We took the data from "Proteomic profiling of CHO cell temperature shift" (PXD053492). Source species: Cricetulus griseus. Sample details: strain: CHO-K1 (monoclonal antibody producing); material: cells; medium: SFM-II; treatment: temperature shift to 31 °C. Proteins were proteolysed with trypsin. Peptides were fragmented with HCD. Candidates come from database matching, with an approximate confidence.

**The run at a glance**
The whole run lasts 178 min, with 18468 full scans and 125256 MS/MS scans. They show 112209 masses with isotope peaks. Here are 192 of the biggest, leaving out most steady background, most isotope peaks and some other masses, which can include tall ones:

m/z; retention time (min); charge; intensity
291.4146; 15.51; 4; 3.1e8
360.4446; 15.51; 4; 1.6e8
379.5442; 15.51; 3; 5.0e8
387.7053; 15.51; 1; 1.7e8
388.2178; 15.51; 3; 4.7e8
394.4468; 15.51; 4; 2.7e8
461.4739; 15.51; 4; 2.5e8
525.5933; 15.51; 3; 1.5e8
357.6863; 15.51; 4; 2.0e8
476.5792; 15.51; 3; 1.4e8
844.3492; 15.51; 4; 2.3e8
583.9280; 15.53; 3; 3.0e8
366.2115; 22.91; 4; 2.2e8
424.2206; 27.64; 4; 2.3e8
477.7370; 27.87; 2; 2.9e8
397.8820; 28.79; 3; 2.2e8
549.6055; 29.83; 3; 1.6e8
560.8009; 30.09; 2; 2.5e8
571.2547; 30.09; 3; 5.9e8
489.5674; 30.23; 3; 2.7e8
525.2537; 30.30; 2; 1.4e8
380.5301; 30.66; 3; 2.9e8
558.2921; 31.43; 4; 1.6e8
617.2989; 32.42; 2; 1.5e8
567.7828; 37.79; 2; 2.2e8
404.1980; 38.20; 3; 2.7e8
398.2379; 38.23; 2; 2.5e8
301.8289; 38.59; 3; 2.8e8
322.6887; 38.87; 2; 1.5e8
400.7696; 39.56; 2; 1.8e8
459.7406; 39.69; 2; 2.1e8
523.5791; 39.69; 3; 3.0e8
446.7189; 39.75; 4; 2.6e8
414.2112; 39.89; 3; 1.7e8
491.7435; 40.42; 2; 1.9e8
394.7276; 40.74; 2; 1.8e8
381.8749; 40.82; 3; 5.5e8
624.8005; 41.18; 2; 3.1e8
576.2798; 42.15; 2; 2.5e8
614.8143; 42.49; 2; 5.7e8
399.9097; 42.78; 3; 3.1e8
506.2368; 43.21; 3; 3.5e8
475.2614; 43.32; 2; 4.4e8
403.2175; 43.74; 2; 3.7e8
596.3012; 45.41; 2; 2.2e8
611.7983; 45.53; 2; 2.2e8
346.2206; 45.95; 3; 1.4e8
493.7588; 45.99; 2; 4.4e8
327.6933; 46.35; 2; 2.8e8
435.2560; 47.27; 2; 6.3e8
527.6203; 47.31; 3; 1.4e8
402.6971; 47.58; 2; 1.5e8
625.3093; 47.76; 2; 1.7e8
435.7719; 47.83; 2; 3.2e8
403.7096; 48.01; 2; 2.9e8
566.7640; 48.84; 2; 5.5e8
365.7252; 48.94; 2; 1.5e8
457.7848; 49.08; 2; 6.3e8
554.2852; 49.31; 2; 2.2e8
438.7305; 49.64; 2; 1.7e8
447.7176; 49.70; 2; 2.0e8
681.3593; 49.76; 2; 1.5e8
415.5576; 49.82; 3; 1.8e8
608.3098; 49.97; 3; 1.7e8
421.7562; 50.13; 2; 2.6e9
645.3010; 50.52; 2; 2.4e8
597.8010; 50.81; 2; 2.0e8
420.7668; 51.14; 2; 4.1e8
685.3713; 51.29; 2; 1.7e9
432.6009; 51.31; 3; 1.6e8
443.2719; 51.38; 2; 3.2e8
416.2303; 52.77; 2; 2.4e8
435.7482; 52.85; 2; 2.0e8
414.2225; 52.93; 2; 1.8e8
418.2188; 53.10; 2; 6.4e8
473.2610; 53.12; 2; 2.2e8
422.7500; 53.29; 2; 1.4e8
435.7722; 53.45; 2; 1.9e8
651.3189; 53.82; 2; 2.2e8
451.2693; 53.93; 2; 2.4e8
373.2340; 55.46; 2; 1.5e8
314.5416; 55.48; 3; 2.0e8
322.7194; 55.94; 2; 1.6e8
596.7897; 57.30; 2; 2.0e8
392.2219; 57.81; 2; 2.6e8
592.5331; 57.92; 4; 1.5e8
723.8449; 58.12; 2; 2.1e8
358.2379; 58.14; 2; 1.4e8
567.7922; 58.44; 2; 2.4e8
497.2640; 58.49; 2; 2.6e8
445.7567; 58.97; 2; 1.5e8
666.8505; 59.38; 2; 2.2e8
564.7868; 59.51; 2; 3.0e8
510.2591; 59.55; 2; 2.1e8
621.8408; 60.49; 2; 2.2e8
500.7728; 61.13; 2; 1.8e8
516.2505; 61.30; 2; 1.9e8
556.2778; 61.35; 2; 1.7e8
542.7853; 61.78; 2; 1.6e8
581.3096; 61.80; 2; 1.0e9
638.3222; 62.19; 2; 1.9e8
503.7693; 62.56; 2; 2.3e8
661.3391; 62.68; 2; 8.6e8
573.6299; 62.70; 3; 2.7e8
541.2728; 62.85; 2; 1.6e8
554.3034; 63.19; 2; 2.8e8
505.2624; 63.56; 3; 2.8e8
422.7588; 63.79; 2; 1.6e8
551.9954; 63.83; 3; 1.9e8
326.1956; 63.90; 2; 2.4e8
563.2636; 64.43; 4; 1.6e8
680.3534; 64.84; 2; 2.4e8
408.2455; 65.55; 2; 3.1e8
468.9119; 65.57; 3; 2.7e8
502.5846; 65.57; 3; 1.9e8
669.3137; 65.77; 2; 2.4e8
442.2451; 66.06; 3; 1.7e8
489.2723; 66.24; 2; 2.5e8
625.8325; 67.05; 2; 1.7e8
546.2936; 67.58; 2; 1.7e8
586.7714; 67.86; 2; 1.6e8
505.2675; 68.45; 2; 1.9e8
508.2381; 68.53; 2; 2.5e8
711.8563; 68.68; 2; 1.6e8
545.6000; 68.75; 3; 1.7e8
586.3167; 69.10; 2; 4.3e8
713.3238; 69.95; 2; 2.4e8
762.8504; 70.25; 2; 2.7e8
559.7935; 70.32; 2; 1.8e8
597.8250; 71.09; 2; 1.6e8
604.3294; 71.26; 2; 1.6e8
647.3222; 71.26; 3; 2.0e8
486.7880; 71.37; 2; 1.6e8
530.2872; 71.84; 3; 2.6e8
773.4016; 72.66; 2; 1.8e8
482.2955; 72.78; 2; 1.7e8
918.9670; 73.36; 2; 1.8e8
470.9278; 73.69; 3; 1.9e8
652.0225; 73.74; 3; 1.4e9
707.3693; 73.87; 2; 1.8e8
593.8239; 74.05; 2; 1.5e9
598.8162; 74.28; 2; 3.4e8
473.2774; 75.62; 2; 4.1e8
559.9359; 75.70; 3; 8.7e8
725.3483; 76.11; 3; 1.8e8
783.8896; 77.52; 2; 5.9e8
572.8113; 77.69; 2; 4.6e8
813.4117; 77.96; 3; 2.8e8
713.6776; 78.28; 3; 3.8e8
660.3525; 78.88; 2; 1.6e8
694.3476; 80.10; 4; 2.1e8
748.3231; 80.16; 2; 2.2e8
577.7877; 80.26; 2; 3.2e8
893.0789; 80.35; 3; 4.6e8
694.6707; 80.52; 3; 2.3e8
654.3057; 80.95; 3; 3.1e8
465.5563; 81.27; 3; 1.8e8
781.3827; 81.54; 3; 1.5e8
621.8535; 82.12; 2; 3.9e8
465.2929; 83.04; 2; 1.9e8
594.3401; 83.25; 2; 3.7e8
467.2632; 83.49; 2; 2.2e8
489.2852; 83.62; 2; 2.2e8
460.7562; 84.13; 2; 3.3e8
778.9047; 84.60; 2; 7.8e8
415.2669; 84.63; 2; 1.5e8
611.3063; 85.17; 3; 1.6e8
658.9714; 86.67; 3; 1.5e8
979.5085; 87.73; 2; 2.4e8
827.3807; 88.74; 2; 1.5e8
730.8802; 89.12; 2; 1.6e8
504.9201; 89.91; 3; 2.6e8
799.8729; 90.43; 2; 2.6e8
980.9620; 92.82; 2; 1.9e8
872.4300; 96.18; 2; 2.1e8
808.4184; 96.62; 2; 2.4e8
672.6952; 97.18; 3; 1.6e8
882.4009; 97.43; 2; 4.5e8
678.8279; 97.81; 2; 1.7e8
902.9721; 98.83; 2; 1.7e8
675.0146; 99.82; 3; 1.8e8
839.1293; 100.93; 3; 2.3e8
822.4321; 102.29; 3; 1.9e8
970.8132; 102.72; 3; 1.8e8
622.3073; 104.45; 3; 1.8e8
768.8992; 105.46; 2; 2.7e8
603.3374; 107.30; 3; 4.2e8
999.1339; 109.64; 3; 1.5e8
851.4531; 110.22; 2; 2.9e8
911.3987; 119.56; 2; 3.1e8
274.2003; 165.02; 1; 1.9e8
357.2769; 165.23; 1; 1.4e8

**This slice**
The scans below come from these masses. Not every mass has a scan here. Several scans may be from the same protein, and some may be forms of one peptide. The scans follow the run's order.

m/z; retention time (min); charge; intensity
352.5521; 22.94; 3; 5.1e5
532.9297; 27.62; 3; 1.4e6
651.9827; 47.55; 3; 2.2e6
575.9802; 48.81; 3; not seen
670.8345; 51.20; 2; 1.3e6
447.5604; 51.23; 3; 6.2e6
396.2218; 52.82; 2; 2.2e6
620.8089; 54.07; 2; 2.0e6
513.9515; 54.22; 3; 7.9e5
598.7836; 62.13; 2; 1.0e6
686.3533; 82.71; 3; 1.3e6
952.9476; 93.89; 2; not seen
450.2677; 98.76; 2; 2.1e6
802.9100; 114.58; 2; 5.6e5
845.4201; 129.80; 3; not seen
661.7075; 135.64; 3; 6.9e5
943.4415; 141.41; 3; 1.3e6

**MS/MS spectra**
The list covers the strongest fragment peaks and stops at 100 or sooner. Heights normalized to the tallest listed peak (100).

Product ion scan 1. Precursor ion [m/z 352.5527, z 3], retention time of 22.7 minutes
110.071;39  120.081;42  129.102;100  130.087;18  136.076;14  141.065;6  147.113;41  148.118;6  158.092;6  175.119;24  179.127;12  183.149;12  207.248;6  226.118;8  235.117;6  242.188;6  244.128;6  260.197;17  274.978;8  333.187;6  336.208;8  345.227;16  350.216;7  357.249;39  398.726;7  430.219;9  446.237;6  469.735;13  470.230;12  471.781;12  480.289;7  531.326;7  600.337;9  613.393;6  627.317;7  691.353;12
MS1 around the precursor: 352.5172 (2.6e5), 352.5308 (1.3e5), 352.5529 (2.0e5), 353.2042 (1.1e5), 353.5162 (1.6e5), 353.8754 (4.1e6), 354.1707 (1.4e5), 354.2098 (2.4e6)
Peaks accounted for:
y1 +K 147.113
y2 +L 260.197
y3 +P 357.249
y3++ 179.127
y8++ 471.781
b2 +LK 242.188
b5 +DDK 600.337
b7++ +VP 398.726
y1-H2O 129.102
y1-NH3 130.087
y1 iso1 148.118
First choice: LKDDKVPLK (prob. 0.99)

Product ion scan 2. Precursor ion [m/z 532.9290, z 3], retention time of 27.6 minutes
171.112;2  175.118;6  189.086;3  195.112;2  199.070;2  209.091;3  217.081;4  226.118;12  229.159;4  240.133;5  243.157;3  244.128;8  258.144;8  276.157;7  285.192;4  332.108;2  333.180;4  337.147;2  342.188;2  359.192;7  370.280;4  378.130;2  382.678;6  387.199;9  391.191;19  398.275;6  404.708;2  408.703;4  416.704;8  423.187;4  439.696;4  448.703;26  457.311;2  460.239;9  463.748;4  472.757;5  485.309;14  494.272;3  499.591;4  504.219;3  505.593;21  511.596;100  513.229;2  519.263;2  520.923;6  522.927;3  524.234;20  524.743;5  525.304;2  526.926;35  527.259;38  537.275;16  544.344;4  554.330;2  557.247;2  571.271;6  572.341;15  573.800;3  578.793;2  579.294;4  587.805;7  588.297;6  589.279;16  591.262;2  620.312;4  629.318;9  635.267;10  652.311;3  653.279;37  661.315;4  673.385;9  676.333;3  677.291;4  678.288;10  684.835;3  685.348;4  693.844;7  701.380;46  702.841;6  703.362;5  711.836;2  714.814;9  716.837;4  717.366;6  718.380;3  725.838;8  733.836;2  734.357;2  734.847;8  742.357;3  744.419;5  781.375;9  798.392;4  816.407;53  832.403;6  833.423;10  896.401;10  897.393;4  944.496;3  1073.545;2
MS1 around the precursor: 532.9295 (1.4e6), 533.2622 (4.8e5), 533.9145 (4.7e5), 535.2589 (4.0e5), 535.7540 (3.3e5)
Peaks accounted for: none
First choice: unidentified

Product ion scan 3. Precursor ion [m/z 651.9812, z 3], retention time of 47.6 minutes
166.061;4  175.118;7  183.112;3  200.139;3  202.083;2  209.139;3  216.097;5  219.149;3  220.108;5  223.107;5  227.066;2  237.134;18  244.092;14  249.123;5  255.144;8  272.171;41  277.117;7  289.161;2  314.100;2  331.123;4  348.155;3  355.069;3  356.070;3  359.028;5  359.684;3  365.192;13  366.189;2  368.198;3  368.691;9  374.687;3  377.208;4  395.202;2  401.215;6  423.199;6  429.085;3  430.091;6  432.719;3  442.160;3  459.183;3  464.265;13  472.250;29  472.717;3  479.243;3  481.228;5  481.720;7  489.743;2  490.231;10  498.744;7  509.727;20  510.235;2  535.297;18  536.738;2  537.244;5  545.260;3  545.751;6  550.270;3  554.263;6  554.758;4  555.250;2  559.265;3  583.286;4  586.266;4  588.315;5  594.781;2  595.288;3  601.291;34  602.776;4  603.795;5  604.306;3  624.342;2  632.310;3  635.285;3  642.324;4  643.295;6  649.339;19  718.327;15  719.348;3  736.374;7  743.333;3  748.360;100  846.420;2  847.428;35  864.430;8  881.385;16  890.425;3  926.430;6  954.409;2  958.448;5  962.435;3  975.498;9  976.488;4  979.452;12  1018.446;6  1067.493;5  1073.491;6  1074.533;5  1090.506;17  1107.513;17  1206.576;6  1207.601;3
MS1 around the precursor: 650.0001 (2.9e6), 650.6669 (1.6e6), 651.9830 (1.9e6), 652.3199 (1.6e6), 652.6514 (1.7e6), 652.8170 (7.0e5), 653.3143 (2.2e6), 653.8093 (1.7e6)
Peaks accounted for:
y1 +R 175.118
y2 +P 272.171
y3 +E 401.215
y4 +A 472.250
y5 +E 601.291
y6 +F 748.360
y6++ 374.687
y7 +V 847.428
y8 +Q 975.498
y9 +D 1090.506
b2 +VH 237.134
b3 +Q 365.192
b4 +V 464.265
b5 +A 535.297
b6 +N 649.339
b7 +S 736.374
b7++ 368.691
b8 +Q 864.430
b8++ 432.719
b9 +D 979.452
b9++ 490.231
b10 +Q 1107.513
b10++ 554.263
b11 +V 1206.576
b11++ 603.795
b16++ 890.425
y2-NH3 255.144
y5-H2O 583.286
y8-NH3 958.448
y8-H2O++ 479.243
y9-NH3 1073.491
y9-NH3++ 537.244
b6-NH3 632.310
b7-NH3 719.348
b7-H2O++ 359.684
b8-H2O 846.420
b9-NH3 962.435
b9-H2O++ 481.228
b9-NH3++ 481.720
b10-H2O++ 545.260
b11-NH3++ 595.288
a2 209.139
int. NS 202.083
int. SQ 216.097
int. QD 244.092
int. FE-CO 249.123
int. FE 277.117
int. SQD 331.123
int. FEA 348.155
int. SQDQ 459.183
First choice: VHQVANSQDQVFEAEPR (prob. 0.99)

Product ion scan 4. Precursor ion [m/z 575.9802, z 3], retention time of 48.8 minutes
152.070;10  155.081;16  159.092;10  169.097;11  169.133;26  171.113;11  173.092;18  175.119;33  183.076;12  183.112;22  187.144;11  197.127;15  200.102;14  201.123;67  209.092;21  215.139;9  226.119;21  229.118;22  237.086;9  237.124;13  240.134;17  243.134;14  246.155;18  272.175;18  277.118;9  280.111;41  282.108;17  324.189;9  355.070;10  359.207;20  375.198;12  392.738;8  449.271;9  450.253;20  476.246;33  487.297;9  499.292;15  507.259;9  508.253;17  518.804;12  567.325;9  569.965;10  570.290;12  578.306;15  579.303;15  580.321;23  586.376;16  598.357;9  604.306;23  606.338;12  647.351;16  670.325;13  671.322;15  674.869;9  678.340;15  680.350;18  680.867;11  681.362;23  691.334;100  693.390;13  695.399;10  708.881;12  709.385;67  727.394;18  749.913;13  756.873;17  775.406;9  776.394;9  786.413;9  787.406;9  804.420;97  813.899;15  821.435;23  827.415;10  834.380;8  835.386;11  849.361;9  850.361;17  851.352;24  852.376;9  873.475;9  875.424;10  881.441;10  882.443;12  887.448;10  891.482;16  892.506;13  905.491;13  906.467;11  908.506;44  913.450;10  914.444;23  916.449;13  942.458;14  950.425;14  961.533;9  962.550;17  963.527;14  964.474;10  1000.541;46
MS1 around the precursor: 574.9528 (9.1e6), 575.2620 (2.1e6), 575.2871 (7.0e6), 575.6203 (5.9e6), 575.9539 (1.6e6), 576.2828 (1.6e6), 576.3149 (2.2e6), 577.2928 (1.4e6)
Peaks accounted for:
y1 +R 175.119
y3 +PS 359.207
y4 +K 487.297
y5 +V 586.376
y7++ +PT 392.738
y11++ 606.338
y12++ +H 674.869
b8 942.458
b6-H2O 695.399
a2 237.124
First choice: YTLHVVDNPTVKPSR (prob. 0.90)

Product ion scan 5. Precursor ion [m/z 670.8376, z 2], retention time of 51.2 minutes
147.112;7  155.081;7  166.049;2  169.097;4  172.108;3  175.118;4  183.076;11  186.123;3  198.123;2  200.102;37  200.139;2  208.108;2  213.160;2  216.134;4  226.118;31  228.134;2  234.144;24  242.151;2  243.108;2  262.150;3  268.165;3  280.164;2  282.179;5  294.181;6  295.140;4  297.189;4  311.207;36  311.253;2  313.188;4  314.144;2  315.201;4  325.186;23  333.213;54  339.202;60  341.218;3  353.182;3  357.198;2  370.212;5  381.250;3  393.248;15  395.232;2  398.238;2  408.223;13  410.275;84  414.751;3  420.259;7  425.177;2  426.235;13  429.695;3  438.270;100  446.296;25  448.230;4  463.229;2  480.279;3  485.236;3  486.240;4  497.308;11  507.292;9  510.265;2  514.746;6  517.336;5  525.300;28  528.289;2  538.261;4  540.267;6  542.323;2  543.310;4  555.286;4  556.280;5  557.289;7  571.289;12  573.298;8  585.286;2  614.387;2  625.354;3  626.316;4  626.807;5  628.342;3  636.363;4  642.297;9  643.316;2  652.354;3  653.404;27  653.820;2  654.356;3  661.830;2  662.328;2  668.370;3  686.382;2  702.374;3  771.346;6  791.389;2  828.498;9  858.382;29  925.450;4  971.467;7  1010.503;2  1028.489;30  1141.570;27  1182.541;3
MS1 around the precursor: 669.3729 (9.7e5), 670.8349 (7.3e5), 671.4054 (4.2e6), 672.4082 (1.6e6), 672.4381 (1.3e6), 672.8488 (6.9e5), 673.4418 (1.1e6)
Peaks accounted for:
y1 +R 175.118
y2 +S 262.150
y3 +W 448.230
y4 +H 585.286
y6 +EG 771.346
y7 +S 858.382
y7++ 429.695
y8 +I 971.467
y8++ 486.240
y9 +G 1028.489
y9++ 514.746
y10 +L 1141.570
y10++ 571.289
b2 +AQ 200.102
b3 +L 313.188
b10++ 540.267
y11-H2O++ 626.316
y11-NH3++ 626.807
b2-NH3 183.076
b4-NH3 353.182
a2 172.108
parent-H2O++ 661.830
parent-NH3++ 662.328
First choice: AQLGISEGHWSR (prob. 0.99)

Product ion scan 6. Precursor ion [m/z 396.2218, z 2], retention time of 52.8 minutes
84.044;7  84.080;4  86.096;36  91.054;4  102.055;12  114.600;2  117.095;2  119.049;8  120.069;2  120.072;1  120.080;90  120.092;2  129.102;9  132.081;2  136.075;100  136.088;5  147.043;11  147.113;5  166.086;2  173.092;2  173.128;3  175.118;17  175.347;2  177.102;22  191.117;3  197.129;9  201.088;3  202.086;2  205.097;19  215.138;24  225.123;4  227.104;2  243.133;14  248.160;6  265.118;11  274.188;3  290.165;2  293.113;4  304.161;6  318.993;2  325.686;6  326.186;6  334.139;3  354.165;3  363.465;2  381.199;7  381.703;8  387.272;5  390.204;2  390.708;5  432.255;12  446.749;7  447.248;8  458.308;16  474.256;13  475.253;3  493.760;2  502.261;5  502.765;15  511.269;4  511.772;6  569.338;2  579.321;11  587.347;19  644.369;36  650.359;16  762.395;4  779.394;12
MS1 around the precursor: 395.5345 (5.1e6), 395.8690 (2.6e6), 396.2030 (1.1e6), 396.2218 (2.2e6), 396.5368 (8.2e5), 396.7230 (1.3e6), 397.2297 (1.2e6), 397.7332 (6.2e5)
Peaks accounted for:
y1 +R 175.118
y2 +V 274.188
y3 +L 387.272
y4 +A 458.308
y5 +E 587.347
y6 +G 644.369
b2 +FG 205.097
b3 +E 334.139
y5-H2O 569.338
a2 177.102
Imm-E-H2O 84.044
Imm-L/I 86.096
Imm-E 102.055
Imm-F 120.080
First choice: FGEALVR (prob. 0.99)

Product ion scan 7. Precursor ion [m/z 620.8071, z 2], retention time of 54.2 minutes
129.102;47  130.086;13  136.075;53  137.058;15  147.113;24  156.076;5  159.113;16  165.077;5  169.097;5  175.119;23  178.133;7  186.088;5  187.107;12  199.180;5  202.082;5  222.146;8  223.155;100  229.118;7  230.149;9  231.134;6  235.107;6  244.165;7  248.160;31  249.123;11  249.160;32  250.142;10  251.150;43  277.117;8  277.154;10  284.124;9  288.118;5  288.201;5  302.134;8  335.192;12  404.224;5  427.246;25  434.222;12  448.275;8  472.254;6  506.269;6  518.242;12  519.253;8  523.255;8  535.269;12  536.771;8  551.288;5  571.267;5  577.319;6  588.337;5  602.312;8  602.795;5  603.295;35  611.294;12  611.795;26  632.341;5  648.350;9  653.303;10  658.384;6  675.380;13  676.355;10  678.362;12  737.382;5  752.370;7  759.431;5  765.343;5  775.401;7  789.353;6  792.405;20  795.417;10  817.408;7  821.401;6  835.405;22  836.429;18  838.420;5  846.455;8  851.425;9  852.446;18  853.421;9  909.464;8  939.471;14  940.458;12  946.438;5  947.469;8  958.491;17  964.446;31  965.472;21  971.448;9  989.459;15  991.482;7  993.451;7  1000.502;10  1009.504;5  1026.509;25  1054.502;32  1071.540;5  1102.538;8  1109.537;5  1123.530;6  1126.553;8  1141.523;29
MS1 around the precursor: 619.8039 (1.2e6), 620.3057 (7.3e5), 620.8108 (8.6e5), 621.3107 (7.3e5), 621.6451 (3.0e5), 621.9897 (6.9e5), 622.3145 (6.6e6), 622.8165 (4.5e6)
Peaks accounted for:
y1 +K 147.113
y2 +T 248.160
y3 +S 335.192
y4 +L 448.275
y5 +E 577.319
y6 +T 678.362
y7 +N 792.405
y8 +F 939.471
y9 +D 1054.502
y10 +S 1141.523
y10++ 571.267
b2 +VS 187.107
b3 +D 302.134
b9 993.451
y1-H2O 129.102
y1-NH3 130.086
y2-H2O 230.149
y2-NH3 231.134
y10-H2O 1123.530
b2-H2O 169.097
b3-H2O 284.124
a2 159.113
parent-H2O++ 611.795
First choice: VSDFNTELSTK (prob. 0.99)
Further peaks fit a co-eluting peptide: YLEC[Carbamidomethyl]SALTQR/2 at m/z 620.80, with y1 175.119, b2 277.154, y3 404.224, y6 675.380, y7 835.405, y8 964.446

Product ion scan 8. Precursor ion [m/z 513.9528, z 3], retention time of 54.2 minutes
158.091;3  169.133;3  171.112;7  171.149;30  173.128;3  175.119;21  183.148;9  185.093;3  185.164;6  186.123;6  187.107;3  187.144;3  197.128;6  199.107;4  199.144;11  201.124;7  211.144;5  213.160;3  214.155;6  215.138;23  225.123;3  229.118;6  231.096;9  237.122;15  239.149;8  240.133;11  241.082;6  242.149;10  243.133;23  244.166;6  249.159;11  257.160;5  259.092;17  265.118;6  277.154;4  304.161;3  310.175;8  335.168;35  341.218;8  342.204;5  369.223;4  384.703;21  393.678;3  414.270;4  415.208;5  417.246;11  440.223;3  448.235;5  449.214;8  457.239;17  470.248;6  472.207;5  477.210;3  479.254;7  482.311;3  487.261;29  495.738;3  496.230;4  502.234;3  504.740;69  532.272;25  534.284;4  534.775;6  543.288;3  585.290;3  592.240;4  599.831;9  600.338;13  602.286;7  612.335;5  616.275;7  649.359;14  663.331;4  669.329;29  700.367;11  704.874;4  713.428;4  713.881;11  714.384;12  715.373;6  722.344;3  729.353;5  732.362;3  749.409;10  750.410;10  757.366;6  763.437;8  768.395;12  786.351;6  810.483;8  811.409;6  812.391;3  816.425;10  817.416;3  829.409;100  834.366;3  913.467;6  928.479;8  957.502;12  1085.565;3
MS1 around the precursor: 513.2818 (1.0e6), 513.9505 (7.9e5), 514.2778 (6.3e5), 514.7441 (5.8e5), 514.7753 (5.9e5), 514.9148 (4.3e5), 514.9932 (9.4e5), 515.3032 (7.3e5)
Peaks accounted for:
y1 +R 175.119
y3 +C[Carbamidomethyl]H 472.207
y4 +I 585.290
y5 +F 732.362
y6 +P 829.409
y6++ 415.208
y7 +K 957.502
y7++ 479.254
y8 +Q 1085.565
y8++ 543.288
y9++ +L 599.831
y10++ +V 649.359
y11++ +E 713.881
b2 +IE 243.133
b3 +V 342.204
y1-NH3 158.091
y6-NH3 812.391
y8-NH3++ 534.775
y11-H2O++ 704.874
b2-H2O 225.123
a2 215.138
int. VLQ 341.218
y9++ iso1 600.338
y11++ iso1 714.384
First choice: IEVLQKPFIC[Carbamidomethyl]HR (prob. 0.99)
Further peaks fit a co-eluting peptide: LPTIDPNTR/2 at m/z 513.78, with b2 211.144, y4 487.261, y5 602.286, y6 715.373, y8 913.467

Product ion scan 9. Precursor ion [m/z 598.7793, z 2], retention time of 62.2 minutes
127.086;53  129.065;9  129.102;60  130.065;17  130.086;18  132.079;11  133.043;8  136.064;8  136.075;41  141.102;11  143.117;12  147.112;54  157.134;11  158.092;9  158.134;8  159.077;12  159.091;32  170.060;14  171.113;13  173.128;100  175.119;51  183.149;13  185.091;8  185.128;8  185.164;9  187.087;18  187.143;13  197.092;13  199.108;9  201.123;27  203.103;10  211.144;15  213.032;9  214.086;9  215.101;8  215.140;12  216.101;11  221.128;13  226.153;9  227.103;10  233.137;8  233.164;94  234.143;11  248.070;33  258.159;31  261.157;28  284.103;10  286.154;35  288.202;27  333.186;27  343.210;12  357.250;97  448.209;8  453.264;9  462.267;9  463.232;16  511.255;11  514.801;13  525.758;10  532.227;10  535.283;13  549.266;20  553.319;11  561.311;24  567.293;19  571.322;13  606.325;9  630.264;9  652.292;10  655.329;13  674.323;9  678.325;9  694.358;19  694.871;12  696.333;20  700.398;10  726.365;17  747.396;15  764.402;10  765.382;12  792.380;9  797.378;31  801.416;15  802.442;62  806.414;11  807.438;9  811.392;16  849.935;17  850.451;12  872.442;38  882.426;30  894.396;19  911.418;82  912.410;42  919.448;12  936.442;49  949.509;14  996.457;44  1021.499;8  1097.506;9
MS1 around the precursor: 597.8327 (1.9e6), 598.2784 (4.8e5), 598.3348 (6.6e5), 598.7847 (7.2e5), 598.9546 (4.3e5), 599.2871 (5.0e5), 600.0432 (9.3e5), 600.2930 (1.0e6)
Peaks accounted for:
y1 +R 175.119
y3 +GT 333.186
y4 +D 448.209
y5 +T 549.266
y6 +F 696.333
y7 +T 797.378
y8 +N 911.418
y9 +W 1097.506
b2 +VW 286.154
y1-NH3 158.092
y5-NH3 532.227
y6-H2O 678.325
y8-NH3 894.396
a2 258.159
Imm-W 159.091
First choice: VWNTFTDGTR (prob. 0.90)

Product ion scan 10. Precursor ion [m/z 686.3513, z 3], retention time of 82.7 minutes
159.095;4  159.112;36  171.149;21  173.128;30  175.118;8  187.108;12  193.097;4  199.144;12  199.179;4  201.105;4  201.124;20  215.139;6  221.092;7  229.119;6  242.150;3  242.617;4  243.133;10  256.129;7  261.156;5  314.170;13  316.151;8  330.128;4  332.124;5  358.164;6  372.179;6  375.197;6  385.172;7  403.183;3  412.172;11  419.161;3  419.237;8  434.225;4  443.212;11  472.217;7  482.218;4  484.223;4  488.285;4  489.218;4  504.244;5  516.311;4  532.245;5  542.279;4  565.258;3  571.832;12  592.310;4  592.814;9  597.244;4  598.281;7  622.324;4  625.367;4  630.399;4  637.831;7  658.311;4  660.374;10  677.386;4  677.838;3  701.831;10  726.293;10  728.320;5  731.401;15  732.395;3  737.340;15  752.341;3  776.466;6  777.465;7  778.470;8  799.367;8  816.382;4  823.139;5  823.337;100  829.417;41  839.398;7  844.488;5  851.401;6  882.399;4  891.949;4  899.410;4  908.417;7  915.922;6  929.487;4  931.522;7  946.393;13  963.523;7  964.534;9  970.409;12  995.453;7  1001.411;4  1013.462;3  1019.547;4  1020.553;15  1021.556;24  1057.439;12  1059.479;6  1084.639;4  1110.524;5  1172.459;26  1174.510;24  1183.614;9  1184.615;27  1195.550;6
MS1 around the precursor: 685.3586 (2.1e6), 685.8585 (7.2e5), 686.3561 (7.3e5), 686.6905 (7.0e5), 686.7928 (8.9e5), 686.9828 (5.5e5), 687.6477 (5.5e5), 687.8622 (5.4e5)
Peaks accounted for:
y2 +NK 261.156
y3 +N 375.197
y4 +I 488.285
y6 +TA 660.374
y7 +A 731.401
y8 +L 844.488
y9 +S 931.522
b7 726.293
b8 +L 839.398
b10 +SS 1013.462
b9-H2O 908.417
b10-H2O 995.453
b12-H2O 1195.550
b12-H2O++ 598.281
First choice: ESHGSVELSSLSLATAINNK (prob. 0.90)
Further peaks fit a co-eluting peptide: SLDSFPEDFC[Carbamidomethyl]R/2 at m/z 686.79, with y1 175.118, b2 201.124, b3 316.151, b4 403.183, y3 482.218, y4 597.244, y6 823.337, y7 970.409, y8 1057.439

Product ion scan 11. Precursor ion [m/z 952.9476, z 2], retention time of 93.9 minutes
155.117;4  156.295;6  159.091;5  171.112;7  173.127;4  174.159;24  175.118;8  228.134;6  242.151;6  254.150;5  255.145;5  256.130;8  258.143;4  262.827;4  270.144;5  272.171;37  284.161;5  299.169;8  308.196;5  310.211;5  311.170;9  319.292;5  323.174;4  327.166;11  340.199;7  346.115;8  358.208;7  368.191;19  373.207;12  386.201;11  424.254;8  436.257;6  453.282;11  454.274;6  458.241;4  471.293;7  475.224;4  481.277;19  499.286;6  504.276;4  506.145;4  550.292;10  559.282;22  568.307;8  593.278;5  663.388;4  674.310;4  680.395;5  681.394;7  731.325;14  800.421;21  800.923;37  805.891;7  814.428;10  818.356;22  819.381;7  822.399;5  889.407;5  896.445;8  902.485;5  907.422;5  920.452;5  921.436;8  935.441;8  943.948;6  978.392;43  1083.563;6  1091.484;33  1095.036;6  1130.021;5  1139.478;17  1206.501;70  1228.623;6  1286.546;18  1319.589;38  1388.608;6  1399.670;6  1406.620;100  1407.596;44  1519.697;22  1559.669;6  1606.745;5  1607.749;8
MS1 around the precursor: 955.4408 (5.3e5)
Peaks accounted for:
y1 +R 175.118
y2 +P 272.171
y4 +GE 458.241
y5 +T 559.282
y6 +D 674.310
y7 +G 731.325
y8 +S 818.356
y9 +C[Carbamidomethyl] 978.392
y10 +L 1091.484
y11 +D 1206.501
y12 +L 1319.589
y13 +S 1406.620
y14 +I 1519.697
y15 +S 1606.745
b3 +AGL 242.151
b4 +G 299.169
b5 +S 386.201
b6 +I 499.286
b9 +SLD 814.428
y2-NH3 255.145
y13-H2O 1388.608
b5-H2O 368.191
b6-H2O 481.277
b7-H2O 568.307
b8-H2O 681.394
a5 358.208
a6 471.293
parent-H2O++ 943.948
int. GL 171.112
int. GLG 228.134
int. LGS 258.143
y15 iso1 1607.749
First choice: AGLGSISLDLC[Carbamidomethyl]SGDTGEPR (prob. 0.99)

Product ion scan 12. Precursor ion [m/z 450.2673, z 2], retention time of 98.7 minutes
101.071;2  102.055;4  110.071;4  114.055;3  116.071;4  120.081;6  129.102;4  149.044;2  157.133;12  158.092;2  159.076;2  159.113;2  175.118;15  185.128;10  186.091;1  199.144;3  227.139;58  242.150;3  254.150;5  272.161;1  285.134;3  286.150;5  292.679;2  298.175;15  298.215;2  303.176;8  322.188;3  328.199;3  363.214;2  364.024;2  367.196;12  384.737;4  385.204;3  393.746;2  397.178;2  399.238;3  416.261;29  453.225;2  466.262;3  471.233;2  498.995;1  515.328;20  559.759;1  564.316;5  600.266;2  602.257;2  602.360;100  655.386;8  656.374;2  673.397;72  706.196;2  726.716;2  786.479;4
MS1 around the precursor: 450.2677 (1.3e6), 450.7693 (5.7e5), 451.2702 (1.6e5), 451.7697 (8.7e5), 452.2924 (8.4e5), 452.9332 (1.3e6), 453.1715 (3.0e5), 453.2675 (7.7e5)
Peaks accounted for:
y1 +R 175.118
y5 602.360
y6 +A 673.397
y7 +L 786.479
y7++ 393.746
b1 +[Acetyl]-A 114.055
b2 +L 227.139
b3 +A 298.175
b7++ 363.214
y1-NH3 158.092
y5-H2O++ 292.679
y6-H2O 655.386
y6-NH3 656.374
y6-H2O++ 328.199
y7-H2O++ 384.737
a2 199.144
int. LA-CO 157.133
int. LA 185.128
First choice: [Acetyl]-ALAADKLR (prob. 0.95)

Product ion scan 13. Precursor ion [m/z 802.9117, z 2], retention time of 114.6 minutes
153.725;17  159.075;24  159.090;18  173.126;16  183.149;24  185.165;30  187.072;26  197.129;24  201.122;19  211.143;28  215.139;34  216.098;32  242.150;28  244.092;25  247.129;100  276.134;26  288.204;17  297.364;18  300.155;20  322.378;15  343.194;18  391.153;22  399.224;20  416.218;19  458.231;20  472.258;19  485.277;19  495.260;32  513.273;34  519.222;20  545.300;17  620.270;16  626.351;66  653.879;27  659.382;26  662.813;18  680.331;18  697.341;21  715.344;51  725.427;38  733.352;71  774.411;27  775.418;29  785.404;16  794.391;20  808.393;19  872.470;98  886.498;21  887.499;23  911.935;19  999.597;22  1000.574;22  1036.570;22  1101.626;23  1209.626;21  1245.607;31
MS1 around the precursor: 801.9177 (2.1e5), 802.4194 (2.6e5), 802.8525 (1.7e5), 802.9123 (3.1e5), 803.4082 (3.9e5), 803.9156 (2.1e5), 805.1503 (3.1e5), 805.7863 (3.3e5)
Peaks accounted for:
y2 +VE 247.129
y8 775.418
y9 +P 872.470
b3 +GAD 244.092
b5 +FQ 519.222
b6 +T 620.270
b7 +L 733.352
b13 1245.607
b7-H2O 715.344
a3 216.098
parent-NH3++ 794.391
First choice: GADFQTLPIGSSAIVE (prob. 0.90)

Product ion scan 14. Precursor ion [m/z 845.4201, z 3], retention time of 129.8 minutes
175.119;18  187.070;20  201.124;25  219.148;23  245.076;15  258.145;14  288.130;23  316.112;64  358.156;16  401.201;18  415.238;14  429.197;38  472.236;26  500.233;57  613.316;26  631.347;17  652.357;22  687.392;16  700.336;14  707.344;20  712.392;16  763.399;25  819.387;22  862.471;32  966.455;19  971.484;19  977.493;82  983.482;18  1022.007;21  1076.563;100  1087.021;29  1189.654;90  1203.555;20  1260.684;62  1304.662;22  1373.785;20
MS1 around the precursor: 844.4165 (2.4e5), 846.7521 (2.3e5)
Peaks accounted for: none
First choice: not identified

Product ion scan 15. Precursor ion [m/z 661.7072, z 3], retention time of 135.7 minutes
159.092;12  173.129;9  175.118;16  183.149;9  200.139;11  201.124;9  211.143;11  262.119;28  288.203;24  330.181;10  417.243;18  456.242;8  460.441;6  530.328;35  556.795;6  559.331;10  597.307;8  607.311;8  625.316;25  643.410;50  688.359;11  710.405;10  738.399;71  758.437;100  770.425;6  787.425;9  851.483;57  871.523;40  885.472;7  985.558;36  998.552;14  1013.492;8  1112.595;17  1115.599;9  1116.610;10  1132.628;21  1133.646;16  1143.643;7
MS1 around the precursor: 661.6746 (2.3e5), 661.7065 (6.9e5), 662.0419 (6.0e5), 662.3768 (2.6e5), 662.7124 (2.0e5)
Peaks accounted for:
y1 +R 175.118
y2 +I 288.203
y3 +E 417.243
y4 +L 530.328
y5 +L 643.410
y6 +D 758.437
y7 +I 871.523
y8 +N 985.558
y9 +F 1132.628
b2 +IP 211.143
b6 625.316
b7 +L 738.399
b8 +I 851.483
b9 +F 998.552
b10 +N 1112.595
y9-NH3 1115.599
b6-H2O 607.311
a2 183.149
a7 710.405
int. FN 262.119
int. NIDL 456.242
y9-NH3 iso1 1116.610
First choice: IPPESTLIFNIDLLEIR (prob. 0.99)

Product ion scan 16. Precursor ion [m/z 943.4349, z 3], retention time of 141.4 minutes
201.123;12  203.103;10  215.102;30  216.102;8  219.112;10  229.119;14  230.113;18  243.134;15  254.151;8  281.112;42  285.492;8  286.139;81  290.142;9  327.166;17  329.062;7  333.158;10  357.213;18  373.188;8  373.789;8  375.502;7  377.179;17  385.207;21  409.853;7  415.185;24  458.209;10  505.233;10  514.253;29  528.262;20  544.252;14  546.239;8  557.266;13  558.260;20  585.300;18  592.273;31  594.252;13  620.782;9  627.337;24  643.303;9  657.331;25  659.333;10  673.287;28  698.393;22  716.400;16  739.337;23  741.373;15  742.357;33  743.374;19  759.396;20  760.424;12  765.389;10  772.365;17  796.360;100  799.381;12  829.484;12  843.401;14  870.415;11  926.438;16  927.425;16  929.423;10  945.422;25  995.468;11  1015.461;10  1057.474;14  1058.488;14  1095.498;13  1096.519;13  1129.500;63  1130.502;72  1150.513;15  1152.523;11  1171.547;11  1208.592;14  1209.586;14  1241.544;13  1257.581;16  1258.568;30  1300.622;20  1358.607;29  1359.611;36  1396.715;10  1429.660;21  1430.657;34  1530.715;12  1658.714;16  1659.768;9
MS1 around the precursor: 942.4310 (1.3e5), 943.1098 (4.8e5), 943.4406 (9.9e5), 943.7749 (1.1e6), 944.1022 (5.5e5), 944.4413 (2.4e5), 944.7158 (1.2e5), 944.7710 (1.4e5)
Peaks accounted for:
y2 +DR 290.142
y3 +S 377.179
y4 +Q 505.233
y5 +S 592.273
y6 +F 739.337
y7 +G 796.360
y9 +WF 1129.500
y10 +Q 1257.581
y11 +T 1358.607
y12 +A 1429.660
b2 +VD 215.102
b3 +A 286.139
b4 +V 385.207
b5 +E 514.253
b6 +I 627.337
b7 +D 742.357
b9 +PS 926.438
b10 +M 1057.474
y10-NH3++ 620.782
a4 357.213
int. DAVE 415.185
int. PSMLE 558.260
int. PSMLEV 657.331
y9 iso1 1130.502
y11 iso1 1359.611
y12 iso1 1430.657
First choice: VDAVEIDPSMLEVATQWFGFSQSDR via the M+1 peak (prob. 0.40); else VDAVEIDPSMLEVATQ[Deamidated]WFGFSQSDR (prob. 0.10)
A deamidated peptide is hard to tell from a heavier isotope of the unmodified one.

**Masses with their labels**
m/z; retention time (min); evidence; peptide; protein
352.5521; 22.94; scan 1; LKDDKVPLK; Rnf213
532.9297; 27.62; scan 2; no label; -
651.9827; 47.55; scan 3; VHQVANSQDQVFEAEPR; Mettl13
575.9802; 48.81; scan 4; YTLHVVDNPTVKPSR; Mettl13
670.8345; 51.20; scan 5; AQLGISEGHWSR; Thbd
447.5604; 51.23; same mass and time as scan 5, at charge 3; AQLGISEGHWSR; Thbd
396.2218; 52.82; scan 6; FGEALVR; Calumenin (G3GZ90)
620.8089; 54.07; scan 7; VSDFNTELSTK; Rnf213
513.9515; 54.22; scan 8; IEVLQKPFIC[Carbamidomethyl]HR; Fkbp14
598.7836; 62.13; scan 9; VWNTFTDGTR; Rnf213
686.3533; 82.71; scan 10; ESHGSVELSSLSLATAINNK; Rnf213
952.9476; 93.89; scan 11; AGLGSISLDLC[Carbamidomethyl]SGDTGEPR; Mettl13
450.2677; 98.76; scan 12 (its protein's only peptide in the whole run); [Acetyl]-ALAADKLR; Cndp1 (rests on one peptide)
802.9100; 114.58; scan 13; GADFQTLPIGSSAIVE; Thbd
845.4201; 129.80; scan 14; no label; -
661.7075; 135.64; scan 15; IPPESTLIFNIDLLEIR; Fkbp14
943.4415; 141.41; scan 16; VDAVEIDPSMLEVATQWFGFSQSDR via the M+1 peak (only a guess); Mettl13, if the peptide is right

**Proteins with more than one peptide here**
- Scans 1, 7, 9 and 10: 4 peptides of E3 ubiquitin-protein ligase RNF213 (Rnf213, A0A9J7H2D3). These scans cover residues 542-551, 1547-1566, 2037-2045 and 4670-4680 of its 5214 residues.
- Scans 3, 4 and 11: 3 peptides of eEF1A lysine and N-terminal methyltransferase (Mettl13, G3GZJ7). These scans cover residues 183-199 and 263-296 of its 699 residues. Scan 16 may belong here too.
- Scans 5 and 13: 2 peptides of Thrombomodulin (Thbd, A0A8C2LUW1). These scans cover residues 201-216 and 226-237 of its 577 residues.
- Scans 8 and 15: 2 peptides of peptidylprolyl isomerase (Fkbp14, A0A9J7KCM6). These scans cover residues 29-40 and 146-162 of its 238 residues.